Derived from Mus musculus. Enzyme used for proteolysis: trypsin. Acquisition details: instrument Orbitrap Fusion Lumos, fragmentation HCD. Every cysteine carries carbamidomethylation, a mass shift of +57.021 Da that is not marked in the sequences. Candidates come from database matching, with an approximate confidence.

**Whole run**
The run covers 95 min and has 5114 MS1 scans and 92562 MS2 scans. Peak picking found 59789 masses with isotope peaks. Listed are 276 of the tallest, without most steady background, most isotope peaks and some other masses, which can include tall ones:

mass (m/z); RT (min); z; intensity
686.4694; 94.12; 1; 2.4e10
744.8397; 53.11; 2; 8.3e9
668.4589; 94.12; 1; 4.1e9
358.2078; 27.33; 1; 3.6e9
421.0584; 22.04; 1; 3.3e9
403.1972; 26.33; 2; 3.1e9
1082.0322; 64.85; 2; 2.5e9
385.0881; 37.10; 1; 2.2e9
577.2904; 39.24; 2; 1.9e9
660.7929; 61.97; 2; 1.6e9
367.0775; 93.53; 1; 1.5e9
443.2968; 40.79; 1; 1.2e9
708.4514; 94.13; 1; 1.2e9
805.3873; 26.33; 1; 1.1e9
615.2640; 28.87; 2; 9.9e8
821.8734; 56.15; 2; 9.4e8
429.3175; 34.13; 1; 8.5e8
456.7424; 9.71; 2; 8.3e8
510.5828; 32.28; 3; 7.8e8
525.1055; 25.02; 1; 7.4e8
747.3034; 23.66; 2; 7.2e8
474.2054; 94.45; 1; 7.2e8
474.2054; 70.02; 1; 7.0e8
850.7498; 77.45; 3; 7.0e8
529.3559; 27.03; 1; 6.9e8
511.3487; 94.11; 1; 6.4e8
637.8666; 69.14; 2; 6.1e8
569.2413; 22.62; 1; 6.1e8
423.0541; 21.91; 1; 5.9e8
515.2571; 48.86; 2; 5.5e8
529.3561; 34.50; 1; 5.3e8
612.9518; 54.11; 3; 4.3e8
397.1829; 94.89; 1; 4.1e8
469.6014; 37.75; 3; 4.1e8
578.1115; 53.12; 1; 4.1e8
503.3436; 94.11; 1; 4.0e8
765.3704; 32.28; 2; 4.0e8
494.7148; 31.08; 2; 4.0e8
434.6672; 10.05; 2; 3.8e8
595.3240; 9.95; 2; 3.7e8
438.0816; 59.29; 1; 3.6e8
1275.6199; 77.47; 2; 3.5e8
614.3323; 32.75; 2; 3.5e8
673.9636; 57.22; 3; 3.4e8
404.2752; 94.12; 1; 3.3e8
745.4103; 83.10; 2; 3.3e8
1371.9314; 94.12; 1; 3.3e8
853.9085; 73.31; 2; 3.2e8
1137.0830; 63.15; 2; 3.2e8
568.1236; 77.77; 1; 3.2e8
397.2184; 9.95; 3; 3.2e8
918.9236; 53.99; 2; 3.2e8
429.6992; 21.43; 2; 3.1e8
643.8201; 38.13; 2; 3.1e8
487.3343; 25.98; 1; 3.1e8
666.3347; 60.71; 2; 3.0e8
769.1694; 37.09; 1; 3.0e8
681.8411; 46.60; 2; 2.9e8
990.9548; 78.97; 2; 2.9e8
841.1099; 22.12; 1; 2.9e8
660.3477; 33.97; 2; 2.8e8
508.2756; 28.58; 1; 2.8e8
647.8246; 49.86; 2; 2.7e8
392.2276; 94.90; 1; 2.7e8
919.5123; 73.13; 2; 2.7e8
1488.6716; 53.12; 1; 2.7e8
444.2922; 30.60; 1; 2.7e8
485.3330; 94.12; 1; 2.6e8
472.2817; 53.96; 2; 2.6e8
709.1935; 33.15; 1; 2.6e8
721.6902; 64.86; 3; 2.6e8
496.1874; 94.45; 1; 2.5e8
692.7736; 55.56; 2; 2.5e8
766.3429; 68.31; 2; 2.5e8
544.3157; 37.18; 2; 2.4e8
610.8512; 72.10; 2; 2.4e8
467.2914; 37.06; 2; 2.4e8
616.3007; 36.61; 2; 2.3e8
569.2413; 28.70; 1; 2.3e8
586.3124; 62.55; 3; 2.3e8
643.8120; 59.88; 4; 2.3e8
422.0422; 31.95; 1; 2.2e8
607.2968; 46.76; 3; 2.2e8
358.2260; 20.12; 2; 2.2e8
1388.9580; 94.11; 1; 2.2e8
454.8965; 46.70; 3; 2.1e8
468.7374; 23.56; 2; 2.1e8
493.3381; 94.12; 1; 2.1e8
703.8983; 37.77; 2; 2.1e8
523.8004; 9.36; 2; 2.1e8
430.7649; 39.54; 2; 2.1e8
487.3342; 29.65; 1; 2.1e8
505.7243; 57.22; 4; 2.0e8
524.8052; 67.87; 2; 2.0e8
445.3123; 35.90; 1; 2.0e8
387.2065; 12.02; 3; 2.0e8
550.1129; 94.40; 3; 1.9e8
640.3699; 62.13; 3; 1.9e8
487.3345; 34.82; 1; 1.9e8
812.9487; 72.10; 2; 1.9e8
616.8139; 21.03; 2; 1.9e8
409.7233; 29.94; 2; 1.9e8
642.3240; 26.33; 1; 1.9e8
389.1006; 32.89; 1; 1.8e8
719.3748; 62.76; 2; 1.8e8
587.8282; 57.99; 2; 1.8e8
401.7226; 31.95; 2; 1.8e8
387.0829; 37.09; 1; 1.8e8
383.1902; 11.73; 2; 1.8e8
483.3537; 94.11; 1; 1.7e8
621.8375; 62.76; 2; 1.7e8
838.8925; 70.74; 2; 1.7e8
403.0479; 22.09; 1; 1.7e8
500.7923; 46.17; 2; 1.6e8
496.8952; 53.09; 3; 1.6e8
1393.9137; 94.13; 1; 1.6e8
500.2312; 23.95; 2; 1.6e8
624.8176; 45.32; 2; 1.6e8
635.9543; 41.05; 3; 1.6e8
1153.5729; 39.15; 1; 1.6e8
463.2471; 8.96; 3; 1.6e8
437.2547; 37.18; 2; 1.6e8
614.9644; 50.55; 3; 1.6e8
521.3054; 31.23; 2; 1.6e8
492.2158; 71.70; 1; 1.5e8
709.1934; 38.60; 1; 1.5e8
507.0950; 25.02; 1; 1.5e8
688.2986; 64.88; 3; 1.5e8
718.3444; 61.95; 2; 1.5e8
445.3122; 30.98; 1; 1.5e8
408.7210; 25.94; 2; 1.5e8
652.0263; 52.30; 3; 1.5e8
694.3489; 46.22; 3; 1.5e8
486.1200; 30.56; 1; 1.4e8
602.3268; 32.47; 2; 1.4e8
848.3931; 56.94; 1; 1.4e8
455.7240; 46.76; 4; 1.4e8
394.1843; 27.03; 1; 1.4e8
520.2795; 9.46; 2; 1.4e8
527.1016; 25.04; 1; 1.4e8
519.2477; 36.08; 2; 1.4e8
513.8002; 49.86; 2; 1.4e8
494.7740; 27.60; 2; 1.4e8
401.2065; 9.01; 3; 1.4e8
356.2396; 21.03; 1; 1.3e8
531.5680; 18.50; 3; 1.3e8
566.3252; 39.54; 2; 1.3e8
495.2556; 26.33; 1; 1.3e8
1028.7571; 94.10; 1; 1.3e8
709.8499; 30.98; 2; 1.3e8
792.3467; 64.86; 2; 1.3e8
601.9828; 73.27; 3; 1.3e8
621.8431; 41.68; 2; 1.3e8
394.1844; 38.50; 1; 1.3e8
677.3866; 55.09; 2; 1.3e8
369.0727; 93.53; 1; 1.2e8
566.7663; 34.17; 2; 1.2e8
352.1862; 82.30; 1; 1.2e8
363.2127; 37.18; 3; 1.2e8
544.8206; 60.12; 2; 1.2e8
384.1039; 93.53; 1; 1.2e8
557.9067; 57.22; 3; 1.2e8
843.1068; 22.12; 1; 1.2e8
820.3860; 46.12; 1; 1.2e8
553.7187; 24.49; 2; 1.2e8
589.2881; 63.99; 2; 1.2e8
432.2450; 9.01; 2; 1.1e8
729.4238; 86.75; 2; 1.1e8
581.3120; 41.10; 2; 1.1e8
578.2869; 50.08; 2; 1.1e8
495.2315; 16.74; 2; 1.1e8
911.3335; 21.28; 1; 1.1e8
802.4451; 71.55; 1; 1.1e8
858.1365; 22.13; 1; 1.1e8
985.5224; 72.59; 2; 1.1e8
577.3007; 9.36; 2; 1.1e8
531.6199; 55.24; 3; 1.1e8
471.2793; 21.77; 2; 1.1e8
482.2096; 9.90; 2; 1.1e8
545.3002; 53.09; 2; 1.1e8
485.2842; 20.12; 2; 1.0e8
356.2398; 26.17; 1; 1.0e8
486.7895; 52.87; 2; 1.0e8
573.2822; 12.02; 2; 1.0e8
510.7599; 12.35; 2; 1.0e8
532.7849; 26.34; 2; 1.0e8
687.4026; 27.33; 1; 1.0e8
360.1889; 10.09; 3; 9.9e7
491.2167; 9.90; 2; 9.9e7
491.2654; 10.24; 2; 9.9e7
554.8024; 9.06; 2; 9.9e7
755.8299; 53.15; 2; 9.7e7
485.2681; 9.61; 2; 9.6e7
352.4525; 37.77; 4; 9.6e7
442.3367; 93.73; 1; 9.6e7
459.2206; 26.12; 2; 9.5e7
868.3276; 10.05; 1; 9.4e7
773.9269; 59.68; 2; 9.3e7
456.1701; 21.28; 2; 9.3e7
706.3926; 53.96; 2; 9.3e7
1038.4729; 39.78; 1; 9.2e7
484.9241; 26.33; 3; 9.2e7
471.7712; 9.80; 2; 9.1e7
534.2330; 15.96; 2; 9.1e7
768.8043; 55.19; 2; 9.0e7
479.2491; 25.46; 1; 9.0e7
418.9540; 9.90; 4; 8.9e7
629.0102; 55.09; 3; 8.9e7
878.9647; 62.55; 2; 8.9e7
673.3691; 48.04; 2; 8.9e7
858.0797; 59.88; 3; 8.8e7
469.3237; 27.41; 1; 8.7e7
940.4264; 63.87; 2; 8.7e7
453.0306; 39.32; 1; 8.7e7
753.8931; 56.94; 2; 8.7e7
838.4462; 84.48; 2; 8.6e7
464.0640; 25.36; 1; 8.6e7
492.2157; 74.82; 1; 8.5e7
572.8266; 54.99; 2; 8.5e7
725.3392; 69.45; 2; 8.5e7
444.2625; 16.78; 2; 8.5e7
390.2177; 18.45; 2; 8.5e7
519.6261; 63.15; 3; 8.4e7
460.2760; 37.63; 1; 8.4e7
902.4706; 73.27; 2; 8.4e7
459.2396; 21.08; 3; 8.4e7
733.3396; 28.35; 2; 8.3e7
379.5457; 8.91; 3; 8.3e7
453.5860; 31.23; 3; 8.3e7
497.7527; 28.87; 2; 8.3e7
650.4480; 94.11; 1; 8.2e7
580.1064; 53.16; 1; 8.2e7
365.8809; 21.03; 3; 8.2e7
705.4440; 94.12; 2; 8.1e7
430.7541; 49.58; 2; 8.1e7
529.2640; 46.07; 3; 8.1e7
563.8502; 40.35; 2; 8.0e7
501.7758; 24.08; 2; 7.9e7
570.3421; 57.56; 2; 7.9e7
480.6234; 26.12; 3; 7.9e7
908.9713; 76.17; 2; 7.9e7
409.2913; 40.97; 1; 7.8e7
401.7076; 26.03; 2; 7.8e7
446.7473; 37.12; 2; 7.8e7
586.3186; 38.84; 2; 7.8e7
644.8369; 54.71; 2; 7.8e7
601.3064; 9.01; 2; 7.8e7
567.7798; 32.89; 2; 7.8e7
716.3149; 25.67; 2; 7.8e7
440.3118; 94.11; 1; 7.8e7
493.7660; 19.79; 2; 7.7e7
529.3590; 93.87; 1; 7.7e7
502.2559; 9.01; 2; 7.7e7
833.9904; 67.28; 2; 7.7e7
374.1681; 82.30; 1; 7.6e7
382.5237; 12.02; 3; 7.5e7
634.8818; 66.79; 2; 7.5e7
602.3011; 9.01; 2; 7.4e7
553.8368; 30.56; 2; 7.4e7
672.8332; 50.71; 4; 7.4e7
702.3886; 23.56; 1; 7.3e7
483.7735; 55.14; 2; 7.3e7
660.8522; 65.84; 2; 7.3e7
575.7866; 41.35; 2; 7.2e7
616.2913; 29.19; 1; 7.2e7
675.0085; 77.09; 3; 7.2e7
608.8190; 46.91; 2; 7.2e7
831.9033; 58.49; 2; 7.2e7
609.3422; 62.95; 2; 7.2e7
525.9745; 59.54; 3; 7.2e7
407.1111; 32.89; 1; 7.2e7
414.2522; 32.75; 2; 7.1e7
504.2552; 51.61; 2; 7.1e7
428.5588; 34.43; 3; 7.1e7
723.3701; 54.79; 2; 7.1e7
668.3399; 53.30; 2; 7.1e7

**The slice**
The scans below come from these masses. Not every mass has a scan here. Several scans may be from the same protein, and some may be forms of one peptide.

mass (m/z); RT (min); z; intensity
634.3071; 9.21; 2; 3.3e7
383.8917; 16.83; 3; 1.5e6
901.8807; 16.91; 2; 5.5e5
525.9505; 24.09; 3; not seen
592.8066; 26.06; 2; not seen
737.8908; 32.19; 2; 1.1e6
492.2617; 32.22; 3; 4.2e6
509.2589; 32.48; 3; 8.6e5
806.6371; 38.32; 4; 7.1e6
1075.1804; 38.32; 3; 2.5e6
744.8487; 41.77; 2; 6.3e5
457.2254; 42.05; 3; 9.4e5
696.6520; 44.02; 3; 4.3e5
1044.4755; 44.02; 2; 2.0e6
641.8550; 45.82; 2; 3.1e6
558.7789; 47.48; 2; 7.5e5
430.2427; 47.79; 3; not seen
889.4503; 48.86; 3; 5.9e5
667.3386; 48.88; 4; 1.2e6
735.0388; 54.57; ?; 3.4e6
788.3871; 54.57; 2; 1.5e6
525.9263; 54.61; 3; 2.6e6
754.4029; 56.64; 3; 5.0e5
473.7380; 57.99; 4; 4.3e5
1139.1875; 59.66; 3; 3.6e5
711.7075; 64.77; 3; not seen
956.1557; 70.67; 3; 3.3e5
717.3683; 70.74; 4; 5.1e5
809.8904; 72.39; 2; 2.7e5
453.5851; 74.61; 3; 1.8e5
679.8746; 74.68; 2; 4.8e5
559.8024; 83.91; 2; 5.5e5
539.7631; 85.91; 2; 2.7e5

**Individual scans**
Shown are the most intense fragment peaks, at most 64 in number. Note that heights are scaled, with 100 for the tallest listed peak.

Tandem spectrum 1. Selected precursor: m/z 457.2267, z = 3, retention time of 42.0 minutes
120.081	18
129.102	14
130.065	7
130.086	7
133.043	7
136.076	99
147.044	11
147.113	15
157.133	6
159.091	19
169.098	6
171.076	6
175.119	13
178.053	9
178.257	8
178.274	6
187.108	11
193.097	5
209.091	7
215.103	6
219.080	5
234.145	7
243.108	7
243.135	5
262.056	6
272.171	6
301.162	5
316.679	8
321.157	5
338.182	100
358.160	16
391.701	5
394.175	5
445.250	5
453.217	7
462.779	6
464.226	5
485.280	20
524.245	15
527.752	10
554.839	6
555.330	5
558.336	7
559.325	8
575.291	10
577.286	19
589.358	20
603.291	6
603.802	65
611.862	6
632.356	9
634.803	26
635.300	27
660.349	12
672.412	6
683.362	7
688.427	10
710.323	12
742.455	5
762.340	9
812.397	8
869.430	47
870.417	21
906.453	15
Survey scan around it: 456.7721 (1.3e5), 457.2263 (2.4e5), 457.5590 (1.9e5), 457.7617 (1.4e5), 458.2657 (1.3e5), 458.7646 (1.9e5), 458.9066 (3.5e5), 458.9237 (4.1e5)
Annotation:
m/z 136.076: imm Y
m/z 159.091: imm W
m/z 175.119: y1
m/z 193.097: a2
m/z 301.162: int GSR
m/z 321.157: y2-17
m/z 338.182: y2
m/z 453.217: y3
m/z 464.226: b4
m/z 524.245: y4
m/z 575.291: y9(2+)
m/z 603.802: y10(2+)
m/z 632.356: a6
m/z 660.349: b6
m/z 710.323: y5
m/z 906.453: y7
Suggested sequence: YGSRPVWADYR (confidence 99%)
From: Small ribosomal subunit protein mS40 (Mrps18b, Q99N84)

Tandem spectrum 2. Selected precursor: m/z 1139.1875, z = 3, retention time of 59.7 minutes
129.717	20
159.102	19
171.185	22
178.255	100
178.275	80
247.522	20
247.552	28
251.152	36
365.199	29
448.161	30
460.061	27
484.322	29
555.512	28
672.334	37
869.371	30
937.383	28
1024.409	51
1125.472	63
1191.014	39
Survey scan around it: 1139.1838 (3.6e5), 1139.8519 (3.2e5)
Annotation:
m/z 251.152: b2
m/z 365.199: b3
m/z 937.383: y8
m/z 1024.409: y9
m/z 1125.472: y10
Suggested sequence: LHNPPTVNYPPNQGQMDLCITSGCQDGLCK isolated at M+1 (confidence 55%); else anything else (confidence 45%)
From: Kynurenine/alpha-aminoadipate aminotransferase, mitochondrial (Aadat, Q9WVM8), if the peptide is right

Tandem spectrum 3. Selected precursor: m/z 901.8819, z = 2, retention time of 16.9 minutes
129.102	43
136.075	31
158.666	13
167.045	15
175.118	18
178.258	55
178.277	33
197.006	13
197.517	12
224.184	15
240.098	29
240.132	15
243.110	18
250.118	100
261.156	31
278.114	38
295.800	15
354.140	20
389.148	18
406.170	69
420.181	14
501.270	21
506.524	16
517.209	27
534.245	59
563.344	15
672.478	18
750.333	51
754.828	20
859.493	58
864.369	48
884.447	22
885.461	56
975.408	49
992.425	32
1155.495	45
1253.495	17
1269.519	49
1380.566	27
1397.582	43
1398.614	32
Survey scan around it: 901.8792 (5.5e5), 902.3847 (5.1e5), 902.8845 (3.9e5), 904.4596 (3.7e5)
Annotation:
m/z 136.075: imm Y
m/z 243.110: int QN
m/z 250.118: a2
m/z 261.156: y2
m/z 278.114: b2
m/z 389.148: b3-17
m/z 406.170: b3
m/z 517.209: b4-17
m/z 534.245: y5
m/z 750.333: y7
m/z 754.828: y13-17(2+)
m/z 864.369: y8
m/z 975.408: y9-17
m/z 992.425: y9
m/z 1155.495: y10
m/z 1269.519: b10
m/z 1380.566: y12-17
m/z 1397.582: y12
Suggested sequence: NYQQNYQNSESGEKN (confidence 99%)
From: Y-box-binding protein 1 (Ybx1, P62960)

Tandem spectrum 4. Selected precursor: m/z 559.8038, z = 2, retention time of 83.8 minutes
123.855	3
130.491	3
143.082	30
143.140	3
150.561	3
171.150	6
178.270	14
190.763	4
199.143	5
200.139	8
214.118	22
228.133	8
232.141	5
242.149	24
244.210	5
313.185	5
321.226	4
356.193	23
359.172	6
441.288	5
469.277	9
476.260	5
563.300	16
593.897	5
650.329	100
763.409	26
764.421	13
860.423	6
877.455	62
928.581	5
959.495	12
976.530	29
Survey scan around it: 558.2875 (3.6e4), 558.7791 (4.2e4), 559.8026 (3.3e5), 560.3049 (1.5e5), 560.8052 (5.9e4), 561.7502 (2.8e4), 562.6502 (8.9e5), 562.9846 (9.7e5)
Annotation:
m/z 143.082: b1
m/z 200.139: int NI-28
m/z 214.118: int VN
m/z 228.133: int NI
m/z 232.141: y2
m/z 242.149: b2
m/z 356.193: b3
m/z 469.277: b4
m/z 476.260: y4
m/z 563.300: y5
m/z 650.329: y6
m/z 763.409: y7
m/z 860.423: y8-17
m/z 877.455: y8
m/z 959.495: y9-17
m/z 976.530: y9
Suggested sequence: (+43.01)-VVNISSMLGR (confidence 80%); else anything else (confidence 20%)
From: D-beta-hydroxybutyrate dehydrogenase, mitochondrial (Bdh1, Q80XN0), if the peptide is right

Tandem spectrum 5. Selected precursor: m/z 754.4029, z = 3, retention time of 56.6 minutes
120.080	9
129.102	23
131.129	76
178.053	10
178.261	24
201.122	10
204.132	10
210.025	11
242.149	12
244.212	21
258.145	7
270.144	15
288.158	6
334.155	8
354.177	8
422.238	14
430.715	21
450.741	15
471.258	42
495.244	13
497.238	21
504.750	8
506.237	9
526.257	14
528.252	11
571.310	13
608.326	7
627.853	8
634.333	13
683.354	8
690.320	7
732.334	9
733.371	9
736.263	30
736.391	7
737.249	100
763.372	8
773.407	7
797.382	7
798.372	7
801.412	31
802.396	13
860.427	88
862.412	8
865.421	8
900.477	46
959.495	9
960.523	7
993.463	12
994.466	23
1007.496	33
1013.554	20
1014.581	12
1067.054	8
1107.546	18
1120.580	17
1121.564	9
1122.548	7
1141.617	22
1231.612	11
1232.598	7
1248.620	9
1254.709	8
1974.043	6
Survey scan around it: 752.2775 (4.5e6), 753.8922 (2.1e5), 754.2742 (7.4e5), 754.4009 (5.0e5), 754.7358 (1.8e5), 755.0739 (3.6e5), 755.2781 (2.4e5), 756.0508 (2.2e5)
Annotation:
m/z 120.080: imm F
m/z 129.102: y1-18
m/z 204.132: y2
m/z 258.145: int SGI
m/z 430.715: y8(2+)
m/z 450.741: b9(2+)
m/z 495.244: y9-18(2+)
m/z 506.237: y5
m/z 526.257: int PEKGN
m/z 571.310: b11(2+)
m/z 627.853: b12(2+)
m/z 634.333: y6
m/z 763.372: y7
m/z 773.407: a8
m/z 801.412: b8
m/z 860.427: y8
m/z 900.477: b9
m/z 959.495: y18(2+)
m/z 1007.496: y9
m/z 1013.554: b10
m/z 1067.054: y20(2+)
m/z 1120.580: y10
m/z 1141.617: b11
m/z 1231.612: y11-17
m/z 1248.620: y11
m/z 1254.709: b12
Suggested sequence: KSQASGIEVIQLFPEKGNMGK (confidence 99%)
From: Apoptosis-inducing factor 1, mitochondrial (Aifm1, Q9Z0X1)

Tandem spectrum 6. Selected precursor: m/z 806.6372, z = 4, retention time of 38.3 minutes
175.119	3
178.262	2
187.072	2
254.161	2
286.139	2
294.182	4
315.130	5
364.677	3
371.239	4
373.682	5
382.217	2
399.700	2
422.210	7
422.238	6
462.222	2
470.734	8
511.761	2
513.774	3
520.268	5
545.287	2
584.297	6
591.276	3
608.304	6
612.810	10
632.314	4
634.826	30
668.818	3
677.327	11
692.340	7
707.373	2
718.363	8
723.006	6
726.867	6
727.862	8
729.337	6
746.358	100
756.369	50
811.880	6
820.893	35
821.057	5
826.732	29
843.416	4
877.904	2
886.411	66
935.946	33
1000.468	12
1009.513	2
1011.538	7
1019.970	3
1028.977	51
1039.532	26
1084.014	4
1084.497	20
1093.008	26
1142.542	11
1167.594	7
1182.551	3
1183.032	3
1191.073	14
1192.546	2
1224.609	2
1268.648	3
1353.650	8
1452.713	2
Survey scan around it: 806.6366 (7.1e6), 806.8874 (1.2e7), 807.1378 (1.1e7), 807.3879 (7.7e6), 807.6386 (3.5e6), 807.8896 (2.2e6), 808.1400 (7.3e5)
Annotation:
m/z 175.119: y1
m/z 187.072: int GE
m/z 254.161: b2
m/z 286.139: int GEV
m/z 294.182: int PPV
m/z 315.130: int QGE
m/z 364.677: b6-18(2+)
m/z 371.239: y3
m/z 373.682: b6(2+)
m/z 382.217: b3
m/z 422.210: b7(2+)
m/z 422.238: int PPVQ
m/z 462.222: b8-17(2+)
m/z 470.734: b8(2+)
m/z 511.761: b9-17(2+)
m/z 513.774: y10(2+)
m/z 520.268: b9(2+)
m/z 545.287: b4
m/z 584.297: b10(2+)
m/z 591.276: y17(3+)
m/z 608.304: int PPVQGE
m/z 612.810: b11(2+)
m/z 632.314: b5
m/z 634.826: y12(2+)
m/z 668.818: b12-17(2+)
m/z 677.327: b12(2+)
m/z 692.340: y13(2+)
m/z 718.363: a6
m/z 726.867: b13(2+)
m/z 727.862: y14(2+)
m/z 729.337: b6-17
m/z 746.358: b6
m/z 756.369: y15(2+)
m/z 811.880: y16-18(2+)
m/z 820.893: y16(2+)
m/z 826.732: y24(3+)
m/z 843.416: b7
m/z 877.904: y17-17(2+)
m/z 886.411: y17(2+)
m/z 935.946: y18(2+)
m/z 1000.468: y19(2+)
m/z 1009.513: y10-17
m/z 1011.538: a9
m/z 1019.970: y20-18(2+)
m/z 1028.977: y20(2+)
m/z 1039.532: b9
m/z 1084.014: y21-18(2+)
m/z 1084.497: y21-17(2+)
m/z 1093.008: y21(2+)
m/z 1142.542: y22(2+)
m/z 1167.594: b10
m/z 1182.551: y23-17(2+)
m/z 1183.032: b23-18(2+)
m/z 1191.073: y23(2+)
m/z 1224.609: b11
m/z 1268.648: y12
m/z 1353.650: b12
m/z 1452.713: b13
Suggested sequence: RPQYSNPPVQGEVMEGADNQGAGEQGRPVR (confidence 99%)
From: Y-box-binding protein 1 (Ybx1, P62960)

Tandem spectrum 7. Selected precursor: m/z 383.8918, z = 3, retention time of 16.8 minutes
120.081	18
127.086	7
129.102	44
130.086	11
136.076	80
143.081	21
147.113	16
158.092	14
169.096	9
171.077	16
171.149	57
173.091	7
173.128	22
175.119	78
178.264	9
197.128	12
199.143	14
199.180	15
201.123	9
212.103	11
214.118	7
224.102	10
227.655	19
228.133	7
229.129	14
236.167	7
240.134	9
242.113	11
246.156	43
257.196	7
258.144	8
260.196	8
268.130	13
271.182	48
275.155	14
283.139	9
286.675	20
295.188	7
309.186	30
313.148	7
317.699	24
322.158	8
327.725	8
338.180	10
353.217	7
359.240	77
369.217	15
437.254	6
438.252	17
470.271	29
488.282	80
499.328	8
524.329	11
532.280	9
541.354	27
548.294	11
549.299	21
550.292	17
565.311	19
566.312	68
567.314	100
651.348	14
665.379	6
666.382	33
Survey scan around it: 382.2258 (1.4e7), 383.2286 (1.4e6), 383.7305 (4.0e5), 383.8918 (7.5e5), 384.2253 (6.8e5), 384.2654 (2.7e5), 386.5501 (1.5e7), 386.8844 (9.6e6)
Annotation:
m/z 129.102: b2(2+)
m/z 136.076: imm Y
m/z 158.092: y1-17
m/z 175.119: y1
m/z 229.129: y2-17
m/z 246.156: y2
m/z 257.196: b2
m/z 359.240: y3
m/z 369.217: b3-17
m/z 470.271: y4-18
m/z 488.282: y4
m/z 499.328: b4
m/z 651.348: y5
Suggested sequence: KKEIYELAR (confidence 99%)
From: Kynurenine/alpha-aminoadipate aminotransferase, mitochondrial (Aadat, Q9WVM8)

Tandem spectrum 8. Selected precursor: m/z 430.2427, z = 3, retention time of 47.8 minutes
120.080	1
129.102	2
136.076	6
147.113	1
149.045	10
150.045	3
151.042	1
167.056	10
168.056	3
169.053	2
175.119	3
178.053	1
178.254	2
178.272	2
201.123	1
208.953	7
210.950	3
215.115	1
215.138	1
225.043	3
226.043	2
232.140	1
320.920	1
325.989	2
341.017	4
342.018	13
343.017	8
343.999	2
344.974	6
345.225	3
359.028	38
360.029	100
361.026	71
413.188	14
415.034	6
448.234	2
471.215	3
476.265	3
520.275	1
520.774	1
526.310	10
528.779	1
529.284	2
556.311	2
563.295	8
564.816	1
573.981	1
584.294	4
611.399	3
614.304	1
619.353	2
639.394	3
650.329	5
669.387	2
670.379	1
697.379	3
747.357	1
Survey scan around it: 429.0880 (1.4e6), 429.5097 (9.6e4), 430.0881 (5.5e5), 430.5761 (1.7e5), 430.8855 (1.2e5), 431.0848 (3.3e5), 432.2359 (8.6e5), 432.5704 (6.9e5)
Annotation:
m/z 175.119: y1
m/z 215.115: y2-17
m/z 232.140: y2
m/z 345.225: y3
m/z 476.265: y4
m/z 526.310: b5
m/z 563.295: y5
m/z 611.399: a6
m/z 639.394: b6
m/z 650.329: y6
Suggested sequence: GRVVNISSMLGR (confidence 90%)
From: D-beta-hydroxybutyrate dehydrogenase, mitochondrial (Bdh1, Q80XN0)

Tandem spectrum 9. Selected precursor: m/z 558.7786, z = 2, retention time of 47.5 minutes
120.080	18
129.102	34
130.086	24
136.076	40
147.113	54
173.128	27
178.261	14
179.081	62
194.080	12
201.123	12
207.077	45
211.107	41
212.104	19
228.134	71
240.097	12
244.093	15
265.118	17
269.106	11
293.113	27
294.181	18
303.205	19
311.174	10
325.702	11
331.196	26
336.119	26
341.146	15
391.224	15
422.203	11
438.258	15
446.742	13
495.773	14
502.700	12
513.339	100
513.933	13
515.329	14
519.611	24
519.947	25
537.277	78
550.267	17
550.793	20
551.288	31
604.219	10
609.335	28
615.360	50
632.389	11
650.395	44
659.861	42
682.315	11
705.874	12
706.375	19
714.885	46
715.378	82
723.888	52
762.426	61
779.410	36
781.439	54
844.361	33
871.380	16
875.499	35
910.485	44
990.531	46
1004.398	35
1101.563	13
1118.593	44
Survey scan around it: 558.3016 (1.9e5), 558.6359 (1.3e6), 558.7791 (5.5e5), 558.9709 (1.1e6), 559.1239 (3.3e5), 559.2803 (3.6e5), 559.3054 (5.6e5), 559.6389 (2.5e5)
Annotation:
m/z 129.102: y1-18
m/z 130.086: y1-17
m/z 136.076: imm Y
m/z 147.113: y1
m/z 179.081: a1
m/z 207.077: b1
m/z 303.205: y3
m/z 325.702: y6(2+)
m/z 336.119: b2
m/z 391.224: y7(2+)
m/z 446.742: y8-18(2+)
m/z 513.339: y5
m/z 550.267: prec-17(2+)
m/z 604.219: b4
m/z 650.395: y6
m/z 781.439: y7
m/z 871.380: b7
m/z 910.485: y8
Suggested sequence: (+43.01)-YEMHPLGVK (confidence 85%); else anything else (confidence 15%)
From: D-beta-hydroxybutyrate dehydrogenase, mitochondrial (Bdh1, Q80XN0)

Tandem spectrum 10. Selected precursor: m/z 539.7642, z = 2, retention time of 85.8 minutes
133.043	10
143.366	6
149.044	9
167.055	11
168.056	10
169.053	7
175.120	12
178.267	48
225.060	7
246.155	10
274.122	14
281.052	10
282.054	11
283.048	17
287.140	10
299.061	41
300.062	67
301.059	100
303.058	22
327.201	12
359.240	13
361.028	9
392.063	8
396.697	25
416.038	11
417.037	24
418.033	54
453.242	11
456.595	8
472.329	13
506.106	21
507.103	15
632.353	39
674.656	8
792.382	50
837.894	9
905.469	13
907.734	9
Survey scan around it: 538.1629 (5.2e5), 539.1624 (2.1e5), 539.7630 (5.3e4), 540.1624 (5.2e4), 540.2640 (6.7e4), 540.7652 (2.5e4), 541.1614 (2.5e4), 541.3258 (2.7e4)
Annotation:
m/z 133.043: imm C(cam)
m/z 175.120: y1
m/z 246.155: y2
m/z 287.140: b2
m/z 359.240: y3
m/z 396.697: y6(2+)
m/z 453.242: y7(2+)
m/z 472.329: y4
m/z 632.353: y5
m/z 792.382: y6
m/z 905.469: y7
Suggested sequence: (+42.01)-MLCCLLAR (confidence 99%)
From: Isoform 2 of Dysferlin (Dysf, Q9ESD7-2)

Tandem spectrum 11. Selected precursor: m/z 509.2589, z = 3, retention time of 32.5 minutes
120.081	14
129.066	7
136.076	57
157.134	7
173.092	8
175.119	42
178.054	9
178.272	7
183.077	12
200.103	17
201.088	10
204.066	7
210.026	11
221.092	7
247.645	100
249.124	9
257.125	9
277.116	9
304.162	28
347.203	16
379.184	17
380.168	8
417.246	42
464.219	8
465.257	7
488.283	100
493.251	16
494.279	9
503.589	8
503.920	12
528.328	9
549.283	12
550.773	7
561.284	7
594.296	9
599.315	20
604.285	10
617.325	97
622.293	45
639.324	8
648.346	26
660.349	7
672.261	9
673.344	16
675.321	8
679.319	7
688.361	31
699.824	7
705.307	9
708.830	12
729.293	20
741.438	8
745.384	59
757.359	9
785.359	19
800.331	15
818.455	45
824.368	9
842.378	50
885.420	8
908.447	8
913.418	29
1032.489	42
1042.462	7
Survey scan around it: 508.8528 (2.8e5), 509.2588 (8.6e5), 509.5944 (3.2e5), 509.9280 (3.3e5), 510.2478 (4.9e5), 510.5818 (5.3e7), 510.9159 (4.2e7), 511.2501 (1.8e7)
Against scan 1, this peptide measures about 156.10 Da heavier. The peaks in common include scan 1's b4, b6 and y1. Moved by the same mass: that scan's y2 to 494.279 (y3 here).
Annotation:
m/z 136.076: imm Y
m/z 175.119: y1
m/z 221.092: b2
m/z 247.645: y3(2+)
m/z 464.219: b4
m/z 494.279: y3
m/z 503.589: prec-17(3+)
m/z 503.920: prec-17(3+) M+1
m/z 561.284: b5
m/z 660.349: b6
m/z 673.344: y11-17(2+)
m/z 1032.489: b9
Suggested sequence: YGSRPVWADYRR (confidence 99%)
From: Small ribosomal subunit protein mS40 (Mrps18b, Q99N84)

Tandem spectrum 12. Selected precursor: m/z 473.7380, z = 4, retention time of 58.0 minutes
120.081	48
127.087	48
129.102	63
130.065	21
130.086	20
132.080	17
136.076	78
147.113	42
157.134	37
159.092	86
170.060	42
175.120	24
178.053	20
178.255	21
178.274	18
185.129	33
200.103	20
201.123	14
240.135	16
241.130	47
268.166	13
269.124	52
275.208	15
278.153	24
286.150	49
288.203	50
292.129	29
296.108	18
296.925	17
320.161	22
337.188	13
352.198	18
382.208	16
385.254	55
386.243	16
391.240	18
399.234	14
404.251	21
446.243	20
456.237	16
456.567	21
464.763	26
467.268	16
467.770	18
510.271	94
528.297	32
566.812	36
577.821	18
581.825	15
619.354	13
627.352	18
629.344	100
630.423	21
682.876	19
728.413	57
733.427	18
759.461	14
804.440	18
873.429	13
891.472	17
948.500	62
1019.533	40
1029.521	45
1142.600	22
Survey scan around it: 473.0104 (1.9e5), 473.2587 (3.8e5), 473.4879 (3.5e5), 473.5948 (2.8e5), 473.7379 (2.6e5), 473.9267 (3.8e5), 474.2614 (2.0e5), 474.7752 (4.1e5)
Annotation:
m/z 129.102: y1-18
m/z 130.086: y1-17
m/z 136.076: imm Y
m/z 147.113: y1
m/z 159.092: imm W
m/z 275.208: y2
m/z 386.243: y3-18
m/z 404.251: y3
m/z 577.821: y9(2+)
m/z 627.352: y10(2+)
m/z 682.876: y11-17(2+)
Suggested sequence: WCYQVSHLNWLEKK isolated at M+1 (confidence 90%)
From: Regulator of microtubule dynamics protein 3 (Rmdn3, Q3UJU9)

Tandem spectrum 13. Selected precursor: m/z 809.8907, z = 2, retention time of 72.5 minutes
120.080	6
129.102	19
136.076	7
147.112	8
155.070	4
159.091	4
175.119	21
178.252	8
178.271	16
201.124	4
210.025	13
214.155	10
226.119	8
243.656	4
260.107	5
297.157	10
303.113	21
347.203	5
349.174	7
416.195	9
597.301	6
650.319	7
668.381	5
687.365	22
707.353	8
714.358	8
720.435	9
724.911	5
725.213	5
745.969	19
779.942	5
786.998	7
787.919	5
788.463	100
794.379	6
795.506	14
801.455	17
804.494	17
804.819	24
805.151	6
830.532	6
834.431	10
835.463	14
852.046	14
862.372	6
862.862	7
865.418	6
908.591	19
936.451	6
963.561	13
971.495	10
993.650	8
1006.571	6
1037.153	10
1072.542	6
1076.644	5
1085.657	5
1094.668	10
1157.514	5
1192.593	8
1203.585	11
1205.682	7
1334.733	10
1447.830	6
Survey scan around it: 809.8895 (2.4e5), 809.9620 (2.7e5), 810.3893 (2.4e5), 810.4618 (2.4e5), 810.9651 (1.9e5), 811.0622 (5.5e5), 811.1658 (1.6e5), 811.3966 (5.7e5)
Annotation:
m/z 120.080: imm F
m/z 129.102: y1-18
m/z 147.112: y1
m/z 303.113: b2
m/z 349.174: y3
m/z 416.195: b3
m/z 650.319: y12-17(2+)
m/z 687.365: y7
m/z 714.358: y13-17(2+)
m/z 834.431: y8
m/z 971.495: y9
m/z 1072.542: y10
m/z 1157.514: b10
m/z 1203.585: y11
Suggested sequence: (+43.01)-MQIMTHFPGAISDK (confidence 85%); else anything else (confidence 15%)
From: D-beta-hydroxybutyrate dehydrogenase, mitochondrial (Bdh1, Q80XN0)

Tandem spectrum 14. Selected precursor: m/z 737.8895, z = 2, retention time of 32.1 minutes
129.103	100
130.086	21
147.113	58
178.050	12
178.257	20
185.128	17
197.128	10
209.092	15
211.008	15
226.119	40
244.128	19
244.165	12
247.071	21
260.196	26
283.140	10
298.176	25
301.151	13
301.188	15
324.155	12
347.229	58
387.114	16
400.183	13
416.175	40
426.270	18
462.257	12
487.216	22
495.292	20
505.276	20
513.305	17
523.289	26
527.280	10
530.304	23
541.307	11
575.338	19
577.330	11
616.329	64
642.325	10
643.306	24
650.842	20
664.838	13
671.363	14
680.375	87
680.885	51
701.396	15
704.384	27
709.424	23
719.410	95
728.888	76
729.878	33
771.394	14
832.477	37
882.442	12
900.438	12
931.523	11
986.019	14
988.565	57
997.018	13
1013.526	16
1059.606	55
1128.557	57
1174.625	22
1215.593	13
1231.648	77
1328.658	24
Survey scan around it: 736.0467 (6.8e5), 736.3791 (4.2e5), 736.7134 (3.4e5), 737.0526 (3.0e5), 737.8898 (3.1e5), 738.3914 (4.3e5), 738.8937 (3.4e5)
Annotation:
m/z 129.103: y1-18
m/z 130.086: y1-17
m/z 147.113: y1
m/z 226.119: b2-18
m/z 244.128: b2
m/z 260.196: y2
m/z 283.140: b3-18
m/z 301.151: b3
m/z 347.229: y3
m/z 416.175: b4
m/z 462.257: y4
m/z 487.216: b5
m/z 530.304: y10(2+)
m/z 575.338: y5
m/z 616.329: y12(2+)
m/z 643.306: b7
m/z 664.838: b13(2+)
m/z 671.363: y13-18(2+)
m/z 680.375: y13(2+)
m/z 704.384: y6
m/z 728.888: prec-18(2+)
m/z 771.394: b8
m/z 832.477: y7
m/z 882.442: b9-18
m/z 900.438: b9
m/z 988.565: y9
m/z 1013.526: b10
m/z 1059.606: y10
m/z 1128.557: b11
m/z 1174.625: y11
m/z 1215.593: b12
m/z 1231.648: y12
m/z 1328.658: b13
Suggested sequence: DKGDAGVKELDSLK (confidence 99%)
From: D-beta-hydroxybutyrate dehydrogenase, mitochondrial (Bdh1, Q80XN0)

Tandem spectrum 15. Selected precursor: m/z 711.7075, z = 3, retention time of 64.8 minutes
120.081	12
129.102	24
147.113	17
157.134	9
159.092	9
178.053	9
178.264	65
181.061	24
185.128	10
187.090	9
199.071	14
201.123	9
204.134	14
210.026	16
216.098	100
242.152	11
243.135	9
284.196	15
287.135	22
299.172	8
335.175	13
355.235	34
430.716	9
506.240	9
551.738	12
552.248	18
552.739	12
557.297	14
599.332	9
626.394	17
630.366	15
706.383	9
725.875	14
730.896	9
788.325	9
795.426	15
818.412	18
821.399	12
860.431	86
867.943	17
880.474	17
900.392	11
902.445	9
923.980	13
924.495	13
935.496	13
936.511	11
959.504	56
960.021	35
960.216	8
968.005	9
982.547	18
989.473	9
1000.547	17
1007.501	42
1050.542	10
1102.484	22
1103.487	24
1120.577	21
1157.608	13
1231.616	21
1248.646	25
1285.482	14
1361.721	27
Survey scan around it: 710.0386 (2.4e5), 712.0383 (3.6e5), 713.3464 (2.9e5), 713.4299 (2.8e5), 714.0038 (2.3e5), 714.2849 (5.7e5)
Relative to scan 5, this peptide measures about 128.09 Da lighter. Shared peaks include scan 5's y2, y5, y8, y8(2+), y9, y10, y11 and y18(2+).
Annotation:
m/z 120.081: imm F
m/z 129.102: y1-18
m/z 147.113: y1
m/z 199.071: b2-17
m/z 204.134: y2
m/z 216.098: b2
m/z 242.152: int IQ
m/z 243.135: int IE
m/z 287.135: b3
m/z 335.175: y3
m/z 355.235: int IQL
m/z 430.716: y8(2+)
m/z 506.240: y5
m/z 730.896: y13(2+)
m/z 795.426: y14(2+)
m/z 860.431: y8
m/z 880.474: y16(2+)
m/z 923.980: y17(2+)
m/z 959.504: y18(2+)
m/z 989.473: y9-18
m/z 1007.501: y9
m/z 1120.577: y10
m/z 1231.616: y11-17
m/z 1248.646: y11
m/z 1361.721: y12
Suggested sequence: SQASGIEVIQLFPEKGNMGK (confidence 99%)
From: Apoptosis-inducing factor 1, mitochondrial (Aifm1, Q9Z0X1)

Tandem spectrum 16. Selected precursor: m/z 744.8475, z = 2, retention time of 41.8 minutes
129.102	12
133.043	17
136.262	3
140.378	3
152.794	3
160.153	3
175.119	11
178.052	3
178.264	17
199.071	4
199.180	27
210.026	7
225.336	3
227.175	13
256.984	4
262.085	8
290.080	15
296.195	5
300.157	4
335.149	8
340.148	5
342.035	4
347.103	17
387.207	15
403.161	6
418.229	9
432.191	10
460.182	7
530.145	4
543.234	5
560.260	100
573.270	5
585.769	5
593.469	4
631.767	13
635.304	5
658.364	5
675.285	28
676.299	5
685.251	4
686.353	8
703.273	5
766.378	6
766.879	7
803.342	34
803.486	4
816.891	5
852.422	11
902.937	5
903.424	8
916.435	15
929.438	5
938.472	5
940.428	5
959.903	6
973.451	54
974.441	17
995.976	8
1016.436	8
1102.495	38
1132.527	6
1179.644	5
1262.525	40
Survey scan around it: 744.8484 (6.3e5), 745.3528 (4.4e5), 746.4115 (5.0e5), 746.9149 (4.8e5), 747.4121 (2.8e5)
Annotation:
m/z 133.043: imm C(cam)
m/z 175.119: y1
m/z 199.180: a2
m/z 227.175: b2
m/z 262.085: int CE-28
m/z 290.080: int CE
m/z 300.157: int EGL
m/z 335.149: y2
m/z 347.103: int CEG
m/z 387.207: b3
m/z 403.161: int LCE
m/z 543.234: y4-17
m/z 560.260: y4
m/z 573.270: b5
m/z 631.767: y10(2+)
m/z 675.285: y5
m/z 686.353: b6
m/z 803.342: y6
m/z 916.435: y7
m/z 929.438: b8
m/z 973.451: y8
m/z 1102.495: y9
m/z 1262.525: y10
Suggested sequence: LLCEGLQDPQCR (confidence 99%)
From: Ribonuclease inhibitor (Rnh1, Q91VI7)

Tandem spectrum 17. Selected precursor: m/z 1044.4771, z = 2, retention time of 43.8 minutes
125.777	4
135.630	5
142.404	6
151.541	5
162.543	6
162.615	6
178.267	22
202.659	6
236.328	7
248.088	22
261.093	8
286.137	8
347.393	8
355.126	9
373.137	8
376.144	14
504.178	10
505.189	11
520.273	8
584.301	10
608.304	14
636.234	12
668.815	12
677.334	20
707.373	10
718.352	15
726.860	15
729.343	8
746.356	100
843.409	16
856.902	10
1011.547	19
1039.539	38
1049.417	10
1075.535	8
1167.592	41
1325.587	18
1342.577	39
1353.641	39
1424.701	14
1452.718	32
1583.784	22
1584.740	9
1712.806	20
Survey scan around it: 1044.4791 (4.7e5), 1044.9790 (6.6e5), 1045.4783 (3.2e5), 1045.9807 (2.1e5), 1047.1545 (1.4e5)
Compared with scan 6, this peptide measures about 1135.58 Da lighter. The peaks in common include that scan's b9, b9(2+), b10, b10(2+), b12, b12(2+), b13 and b13(2+).
Annotation:
m/z 248.088: y2
m/z 261.093: int ME
m/z 286.137: int GEV
m/z 373.137: int EGAD
m/z 376.144: y4
m/z 505.189: y5
m/z 520.273: b9(2+)
m/z 584.301: b10(2+)
m/z 608.304: int PPVQGE
m/z 636.234: y6
m/z 668.815: b12-17(2+)
m/z 677.334: b12(2+)
m/z 718.352: b13-17(2+)
m/z 726.860: b13(2+)
m/z 729.343: b6-17
m/z 746.356: b6
m/z 843.409: b7
m/z 856.902: b15(2+)
m/z 1039.539: b9
m/z 1049.417: y10
m/z 1167.592: b10
m/z 1325.587: y13-17
m/z 1342.577: y13
m/z 1353.641: b12
m/z 1452.718: b13
m/z 1583.784: b14
m/z 1712.806: b15
Suggested sequence: RPQYSNPPVQGEVMEGADN (confidence 99%)
From: Y-box-binding protein 1 (Ybx1, P62960)

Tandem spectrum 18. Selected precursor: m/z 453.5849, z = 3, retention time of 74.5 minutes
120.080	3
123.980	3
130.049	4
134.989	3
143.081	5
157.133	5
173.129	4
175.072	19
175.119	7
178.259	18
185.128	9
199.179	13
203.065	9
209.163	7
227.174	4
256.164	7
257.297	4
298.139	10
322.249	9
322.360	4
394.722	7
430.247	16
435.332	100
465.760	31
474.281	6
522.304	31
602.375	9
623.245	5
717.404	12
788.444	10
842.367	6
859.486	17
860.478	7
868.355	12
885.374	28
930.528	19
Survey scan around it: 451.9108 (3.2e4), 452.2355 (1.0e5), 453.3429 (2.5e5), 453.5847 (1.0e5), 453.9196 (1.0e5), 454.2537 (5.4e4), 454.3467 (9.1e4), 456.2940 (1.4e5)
Annotation:
m/z 143.081: int AA
m/z 157.133: int LA-28
m/z 175.072: a2
m/z 175.119: y1
m/z 185.128: int LA
m/z 199.179: int IL-28
m/z 203.065: b2
m/z 227.174: int IL
m/z 256.164: int LAA
m/z 298.139: b3-18
m/z 394.722: y6(2+)
m/z 430.247: y7(2+)
m/z 465.760: y8(2+)
m/z 474.281: y3
m/z 522.304: y9(2+)
m/z 602.375: y4
m/z 717.404: y5
m/z 788.444: y6
m/z 859.486: y7
m/z 930.528: y8
Suggested sequence: DSILAAADKWLR (confidence 99%)
From: Kynurenine/alpha-aminoadipate aminotransferase, mitochondrial (Aadat, Q9WVM8)

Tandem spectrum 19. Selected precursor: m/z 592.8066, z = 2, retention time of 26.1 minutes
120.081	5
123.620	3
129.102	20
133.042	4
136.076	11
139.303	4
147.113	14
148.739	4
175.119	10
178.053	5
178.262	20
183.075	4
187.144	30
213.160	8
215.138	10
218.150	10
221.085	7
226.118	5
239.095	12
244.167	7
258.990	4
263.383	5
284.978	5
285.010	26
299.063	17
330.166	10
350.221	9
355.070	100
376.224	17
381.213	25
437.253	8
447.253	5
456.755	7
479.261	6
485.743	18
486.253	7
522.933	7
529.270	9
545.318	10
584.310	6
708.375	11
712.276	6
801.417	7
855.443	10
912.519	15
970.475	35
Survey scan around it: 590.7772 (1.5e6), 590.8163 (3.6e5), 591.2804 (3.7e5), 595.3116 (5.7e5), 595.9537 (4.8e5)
Annotation:
m/z 120.081: imm F
m/z 136.076: imm Y
m/z 175.119: y1
m/z 187.144: a2
m/z 215.138: b2
m/z 330.166: b3
m/z 485.743: y7(2+)
m/z 545.318: y4
m/z 708.375: y5
m/z 855.443: y6
m/z 970.475: y7
Suggested sequence: TIDFYKNQR (confidence 99%)
From: Kynurenine/alpha-aminoadipate aminotransferase, mitochondrial (Aadat, Q9WVM8)

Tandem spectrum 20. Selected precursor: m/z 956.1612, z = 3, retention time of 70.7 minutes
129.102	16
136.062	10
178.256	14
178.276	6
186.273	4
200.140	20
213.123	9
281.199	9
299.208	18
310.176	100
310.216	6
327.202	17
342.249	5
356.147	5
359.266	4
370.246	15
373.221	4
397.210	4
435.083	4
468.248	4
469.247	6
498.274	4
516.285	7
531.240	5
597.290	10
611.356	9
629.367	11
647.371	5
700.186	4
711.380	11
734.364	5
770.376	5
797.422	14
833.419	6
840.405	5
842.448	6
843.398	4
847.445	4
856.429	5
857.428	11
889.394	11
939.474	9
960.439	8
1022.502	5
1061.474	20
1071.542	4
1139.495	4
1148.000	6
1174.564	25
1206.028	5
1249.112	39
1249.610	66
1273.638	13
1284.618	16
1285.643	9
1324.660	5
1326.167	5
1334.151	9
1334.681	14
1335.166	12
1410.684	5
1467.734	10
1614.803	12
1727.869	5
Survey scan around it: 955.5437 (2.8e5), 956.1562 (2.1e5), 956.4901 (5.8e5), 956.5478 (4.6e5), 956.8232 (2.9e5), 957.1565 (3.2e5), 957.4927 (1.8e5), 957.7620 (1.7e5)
Annotation:
m/z 200.140: b2
m/z 281.199: b3-18
m/z 299.208: b3
m/z 342.249: a4
m/z 356.147: int PEE
m/z 370.246: b4
m/z 373.221: y3
m/z 397.210: int VAPE
m/z 469.247: y4-18
m/z 531.240: y10(2+)
m/z 734.364: y14(2+)
m/z 797.422: b15(2+)
m/z 889.394: y8
m/z 960.439: y9
m/z 1022.502: b10-18
m/z 1061.474: y10
m/z 1071.542: y20(2+)
m/z 1174.564: y11
m/z 1249.112: y23(2+)
m/z 1249.610: y23(2+) M+1
m/z 1273.638: y12
m/z 1284.618: y24(2+)
m/z 1334.151: y25(2+)
m/z 1410.684: y13
m/z 1467.734: y14
m/z 1614.803: y15
m/z 1727.869: y16
Suggested sequence: AKVAPEEVSEVIFGHVLTAGCGQNPTR (confidence 90%)
From: Acetyl-CoA acetyltransferase, cytosolic (Acat2, Q8CAY6)

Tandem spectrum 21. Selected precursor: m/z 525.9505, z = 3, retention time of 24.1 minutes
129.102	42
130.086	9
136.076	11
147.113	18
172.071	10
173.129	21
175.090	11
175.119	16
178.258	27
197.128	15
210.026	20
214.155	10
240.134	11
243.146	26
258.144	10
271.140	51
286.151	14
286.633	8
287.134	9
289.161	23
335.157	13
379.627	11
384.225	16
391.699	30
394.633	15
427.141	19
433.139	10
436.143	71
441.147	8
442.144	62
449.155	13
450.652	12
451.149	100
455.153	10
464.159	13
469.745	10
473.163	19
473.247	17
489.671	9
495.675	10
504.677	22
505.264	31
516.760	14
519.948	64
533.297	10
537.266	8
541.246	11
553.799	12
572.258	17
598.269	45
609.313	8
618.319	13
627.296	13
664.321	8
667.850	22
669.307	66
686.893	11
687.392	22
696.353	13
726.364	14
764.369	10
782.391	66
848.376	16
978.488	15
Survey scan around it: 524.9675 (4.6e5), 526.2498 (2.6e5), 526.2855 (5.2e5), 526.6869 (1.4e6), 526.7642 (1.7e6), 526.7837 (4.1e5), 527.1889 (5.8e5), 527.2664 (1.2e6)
Annotation:
m/z 129.102: y1-18
m/z 130.086: y1-17
m/z 136.076: imm Y
m/z 147.113: y1
m/z 214.155: a2
m/z 258.144: y2-18
m/z 519.948: prec-18(3+)
m/z 533.297: y5
m/z 553.799: y10(2+)
m/z 609.313: y11-18(2+)
m/z 618.319: y11(2+)
m/z 667.850: y12(2+)
m/z 696.353: y6
m/z 978.488: y9
Suggested sequence: QLVEKGPQYGTVEK (confidence 99%)
From: Protein kinase C and casein kinase substrate in neurons protein 2 (Pacsin2, Q9WVE8)

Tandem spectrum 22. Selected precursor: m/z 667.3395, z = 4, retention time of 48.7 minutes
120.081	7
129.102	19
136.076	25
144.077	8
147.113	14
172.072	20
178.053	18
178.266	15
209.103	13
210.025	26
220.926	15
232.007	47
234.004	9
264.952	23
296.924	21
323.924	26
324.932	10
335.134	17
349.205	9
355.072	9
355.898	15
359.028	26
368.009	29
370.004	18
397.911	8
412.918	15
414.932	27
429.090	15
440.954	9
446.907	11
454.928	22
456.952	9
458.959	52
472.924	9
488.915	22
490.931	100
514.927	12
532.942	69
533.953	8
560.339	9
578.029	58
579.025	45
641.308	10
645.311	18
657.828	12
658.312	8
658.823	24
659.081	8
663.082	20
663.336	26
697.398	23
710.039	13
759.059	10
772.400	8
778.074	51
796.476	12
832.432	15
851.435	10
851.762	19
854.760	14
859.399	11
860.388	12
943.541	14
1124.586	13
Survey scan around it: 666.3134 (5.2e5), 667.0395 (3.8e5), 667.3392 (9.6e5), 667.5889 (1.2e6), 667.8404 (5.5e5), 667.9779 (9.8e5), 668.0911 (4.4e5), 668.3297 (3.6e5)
Annotation:
m/z 120.081: imm F
m/z 129.102: y1-18
m/z 136.076: imm Y
m/z 144.077: a2
m/z 147.113: y1
m/z 172.072: b2
m/z 335.134: b3
m/z 349.205: y6(2+)
m/z 560.339: y5
m/z 663.082: prec-17(4+)
m/z 663.336: prec-17(4+) M+1
m/z 697.398: y6
m/z 710.039: y18(3+)
m/z 759.059: y19(3+)
m/z 778.074: y20(3+)
m/z 796.476: y7
m/z 832.432: y21(3+)
m/z 851.435: y22(3+)
m/z 943.541: y8
Suggested sequence: NGYGFINRNDTKEDVFVHQTAIK (confidence 90%)
From: Y-box-binding protein 1 (Ybx1, P62960) (or a close relative)

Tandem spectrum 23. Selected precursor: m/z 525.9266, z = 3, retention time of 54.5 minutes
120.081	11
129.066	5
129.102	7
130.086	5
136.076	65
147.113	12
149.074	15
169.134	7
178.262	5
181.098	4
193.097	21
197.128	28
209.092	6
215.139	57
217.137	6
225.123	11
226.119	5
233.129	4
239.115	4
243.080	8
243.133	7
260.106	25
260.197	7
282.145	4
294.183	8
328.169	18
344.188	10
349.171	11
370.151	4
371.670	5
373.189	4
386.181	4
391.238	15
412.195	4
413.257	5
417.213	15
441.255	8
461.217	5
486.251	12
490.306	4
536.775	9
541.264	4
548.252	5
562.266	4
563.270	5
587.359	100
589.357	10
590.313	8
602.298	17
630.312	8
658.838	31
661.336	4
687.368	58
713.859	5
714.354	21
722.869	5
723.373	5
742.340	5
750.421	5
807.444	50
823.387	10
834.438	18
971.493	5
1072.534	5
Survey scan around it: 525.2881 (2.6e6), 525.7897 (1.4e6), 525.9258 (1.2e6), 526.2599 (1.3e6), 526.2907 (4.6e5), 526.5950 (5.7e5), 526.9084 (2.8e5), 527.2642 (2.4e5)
Compared with scan 13, this peptide measures about 43.01 Da lighter. Shared peaks include that scan's y1, y3, y7, y8, y9 and y10. Moved by the same mass: that scan's b2 to 260.106, b3 to 373.189.
Annotation:
m/z 120.081: imm F
m/z 129.102: y1-18
m/z 130.086: y1-17
m/z 147.113: y1
m/z 226.119: int PGA
m/z 243.080: b2-17
m/z 260.106: b2
m/z 344.188: y7(2+)
m/z 349.171: y3
m/z 371.670: b6(2+)
m/z 373.189: b3
m/z 386.181: int THF
m/z 486.251: y9(2+)
m/z 536.775: y10(2+)
m/z 541.264: int PGAISD
m/z 590.313: y6
m/z 602.298: y11(2+)
m/z 658.838: y12(2+)
m/z 687.368: y7
m/z 713.859: y13-18(2+)
m/z 714.354: y13-17(2+)
m/z 722.869: y13(2+)
m/z 723.373: y13(2+) M+1
m/z 742.340: b6
m/z 834.438: y8
m/z 971.493: y9
m/z 1072.534: y10
Suggested sequence: MQIMTHFPGAISDK (confidence 99%)
From: D-beta-hydroxybutyrate dehydrogenase, mitochondrial (Bdh1, Q80XN0)
Looks chimeric with: EIGYPVMIK (2+, m/z 525.29): b2 243.133, y2 260.197, y3 391.238, y4 490.306, y5 587.359, y6 750.421, y7 807.444

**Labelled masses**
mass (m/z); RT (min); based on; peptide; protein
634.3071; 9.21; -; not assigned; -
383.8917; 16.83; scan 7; KKEIYELAR; Aadat
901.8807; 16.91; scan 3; NYQQNYQNSESGEKN; Ybx1
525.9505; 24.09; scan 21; QLVEKGPQYGTVEK; Pacsin2
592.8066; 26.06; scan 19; TIDFYKNQR; Aadat
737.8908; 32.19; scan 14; DKGDAGVKELDSLK; Bdh1
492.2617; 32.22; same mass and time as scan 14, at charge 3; DKGDAGVKELDSLK; Bdh1
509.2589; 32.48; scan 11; YGSRPVWADYRR; Mrps18b
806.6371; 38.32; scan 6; RPQYSNPPVQGEVMEGADNQGAGEQGRPVR; Ybx1
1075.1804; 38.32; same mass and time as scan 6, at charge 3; RPQYSNPPVQGEVMEGADNQGAGEQGRPVR; Ybx1
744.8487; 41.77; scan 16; LLCEGLQDPQCR; Rnh1
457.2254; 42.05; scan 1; YGSRPVWADYR; Mrps18b
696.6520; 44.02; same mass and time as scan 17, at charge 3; RPQYSNPPVQGEVMEGADN; Ybx1
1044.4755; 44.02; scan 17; RPQYSNPPVQGEVMEGADN; Ybx1
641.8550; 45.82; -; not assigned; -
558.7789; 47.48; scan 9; (+43.01)-YEMHPLGVK; Bdh1
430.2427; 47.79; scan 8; GRVVNISSMLGR; Bdh1
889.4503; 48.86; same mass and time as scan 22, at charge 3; NGYGFINRNDTKEDVFVHQTAIK; Ybx1 (or a close relative)
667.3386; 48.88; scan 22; NGYGFINRNDTKEDVFVHQTAIK; Ybx1 (or a close relative)
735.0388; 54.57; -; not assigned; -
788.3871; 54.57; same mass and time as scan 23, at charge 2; MQIMTHFPGAISDK; Bdh1
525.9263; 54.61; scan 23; MQIMTHFPGAISDK; Bdh1
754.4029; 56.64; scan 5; KSQASGIEVIQLFPEKGNMGK; Aifm1
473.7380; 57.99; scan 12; WCYQVSHLNWLEKK isolated at M+1; Rmdn3
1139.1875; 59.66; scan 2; LHNPPTVNYPPNQGQMDLCITSGCQDGLCK isolated at M+1 (uncertain); Aadat, if the peptide is right
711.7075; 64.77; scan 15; SQASGIEVIQLFPEKGNMGK; Aifm1
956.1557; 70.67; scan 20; AKVAPEEVSEVIFGHVLTAGCGQNPTR; Acat2
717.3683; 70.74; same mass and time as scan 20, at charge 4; AKVAPEEVSEVIFGHVLTAGCGQNPTR; Acat2
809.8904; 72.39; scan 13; (+43.01)-MQIMTHFPGAISDK; Bdh1
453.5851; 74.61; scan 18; DSILAAADKWLR; Aadat
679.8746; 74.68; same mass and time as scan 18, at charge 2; DSILAAADKWLR; Aadat
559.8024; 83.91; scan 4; (+43.01)-VVNISSMLGR (uncertain); Bdh1, if the peptide is right
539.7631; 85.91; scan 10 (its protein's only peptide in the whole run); (+42.01)-MLCCLLAR; Dysf (rests on one peptide)

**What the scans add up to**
- Scans 1 and 11: 2 peptides of Small ribosomal subunit protein mS40 (Mrps18b, Q99N84). These scans cover residues 66-77 of its 254 residues.
- Scans 3, 6, 17 and 22: 4 peptides of Y-box-binding protein 1 (Ybx1, P62960). These scans cover residues 68-90, 155-169 and 203-232 of its 322 residues. 1 of the peptides could also come from a close relative.
- Scans 5 and 15: 2 peptides of Apoptosis-inducing factor 1, mitochondrial (Aifm1, Q9Z0X1). These scans cover residues 321-341 of its 612 residues.
- Scans 7, 18 and 19: 3 peptides of Kynurenine/alpha-aminoadipate aminotransferase, mitochondrial (Aadat, Q9WVM8). These scans cover residues 213-221 and 322-342 of its 425 residues. Scan 2 may belong here too.
- Scans 8, 9, 13, 14 and 23: 4 peptides of D-beta-hydroxybutyrate dehydrogenase, mitochondrial (Bdh1, Q80XN0). These scans cover residues 90-103, 188-199, 224-232 and 326-339 of its 343 residues. Scan 4 may belong here too.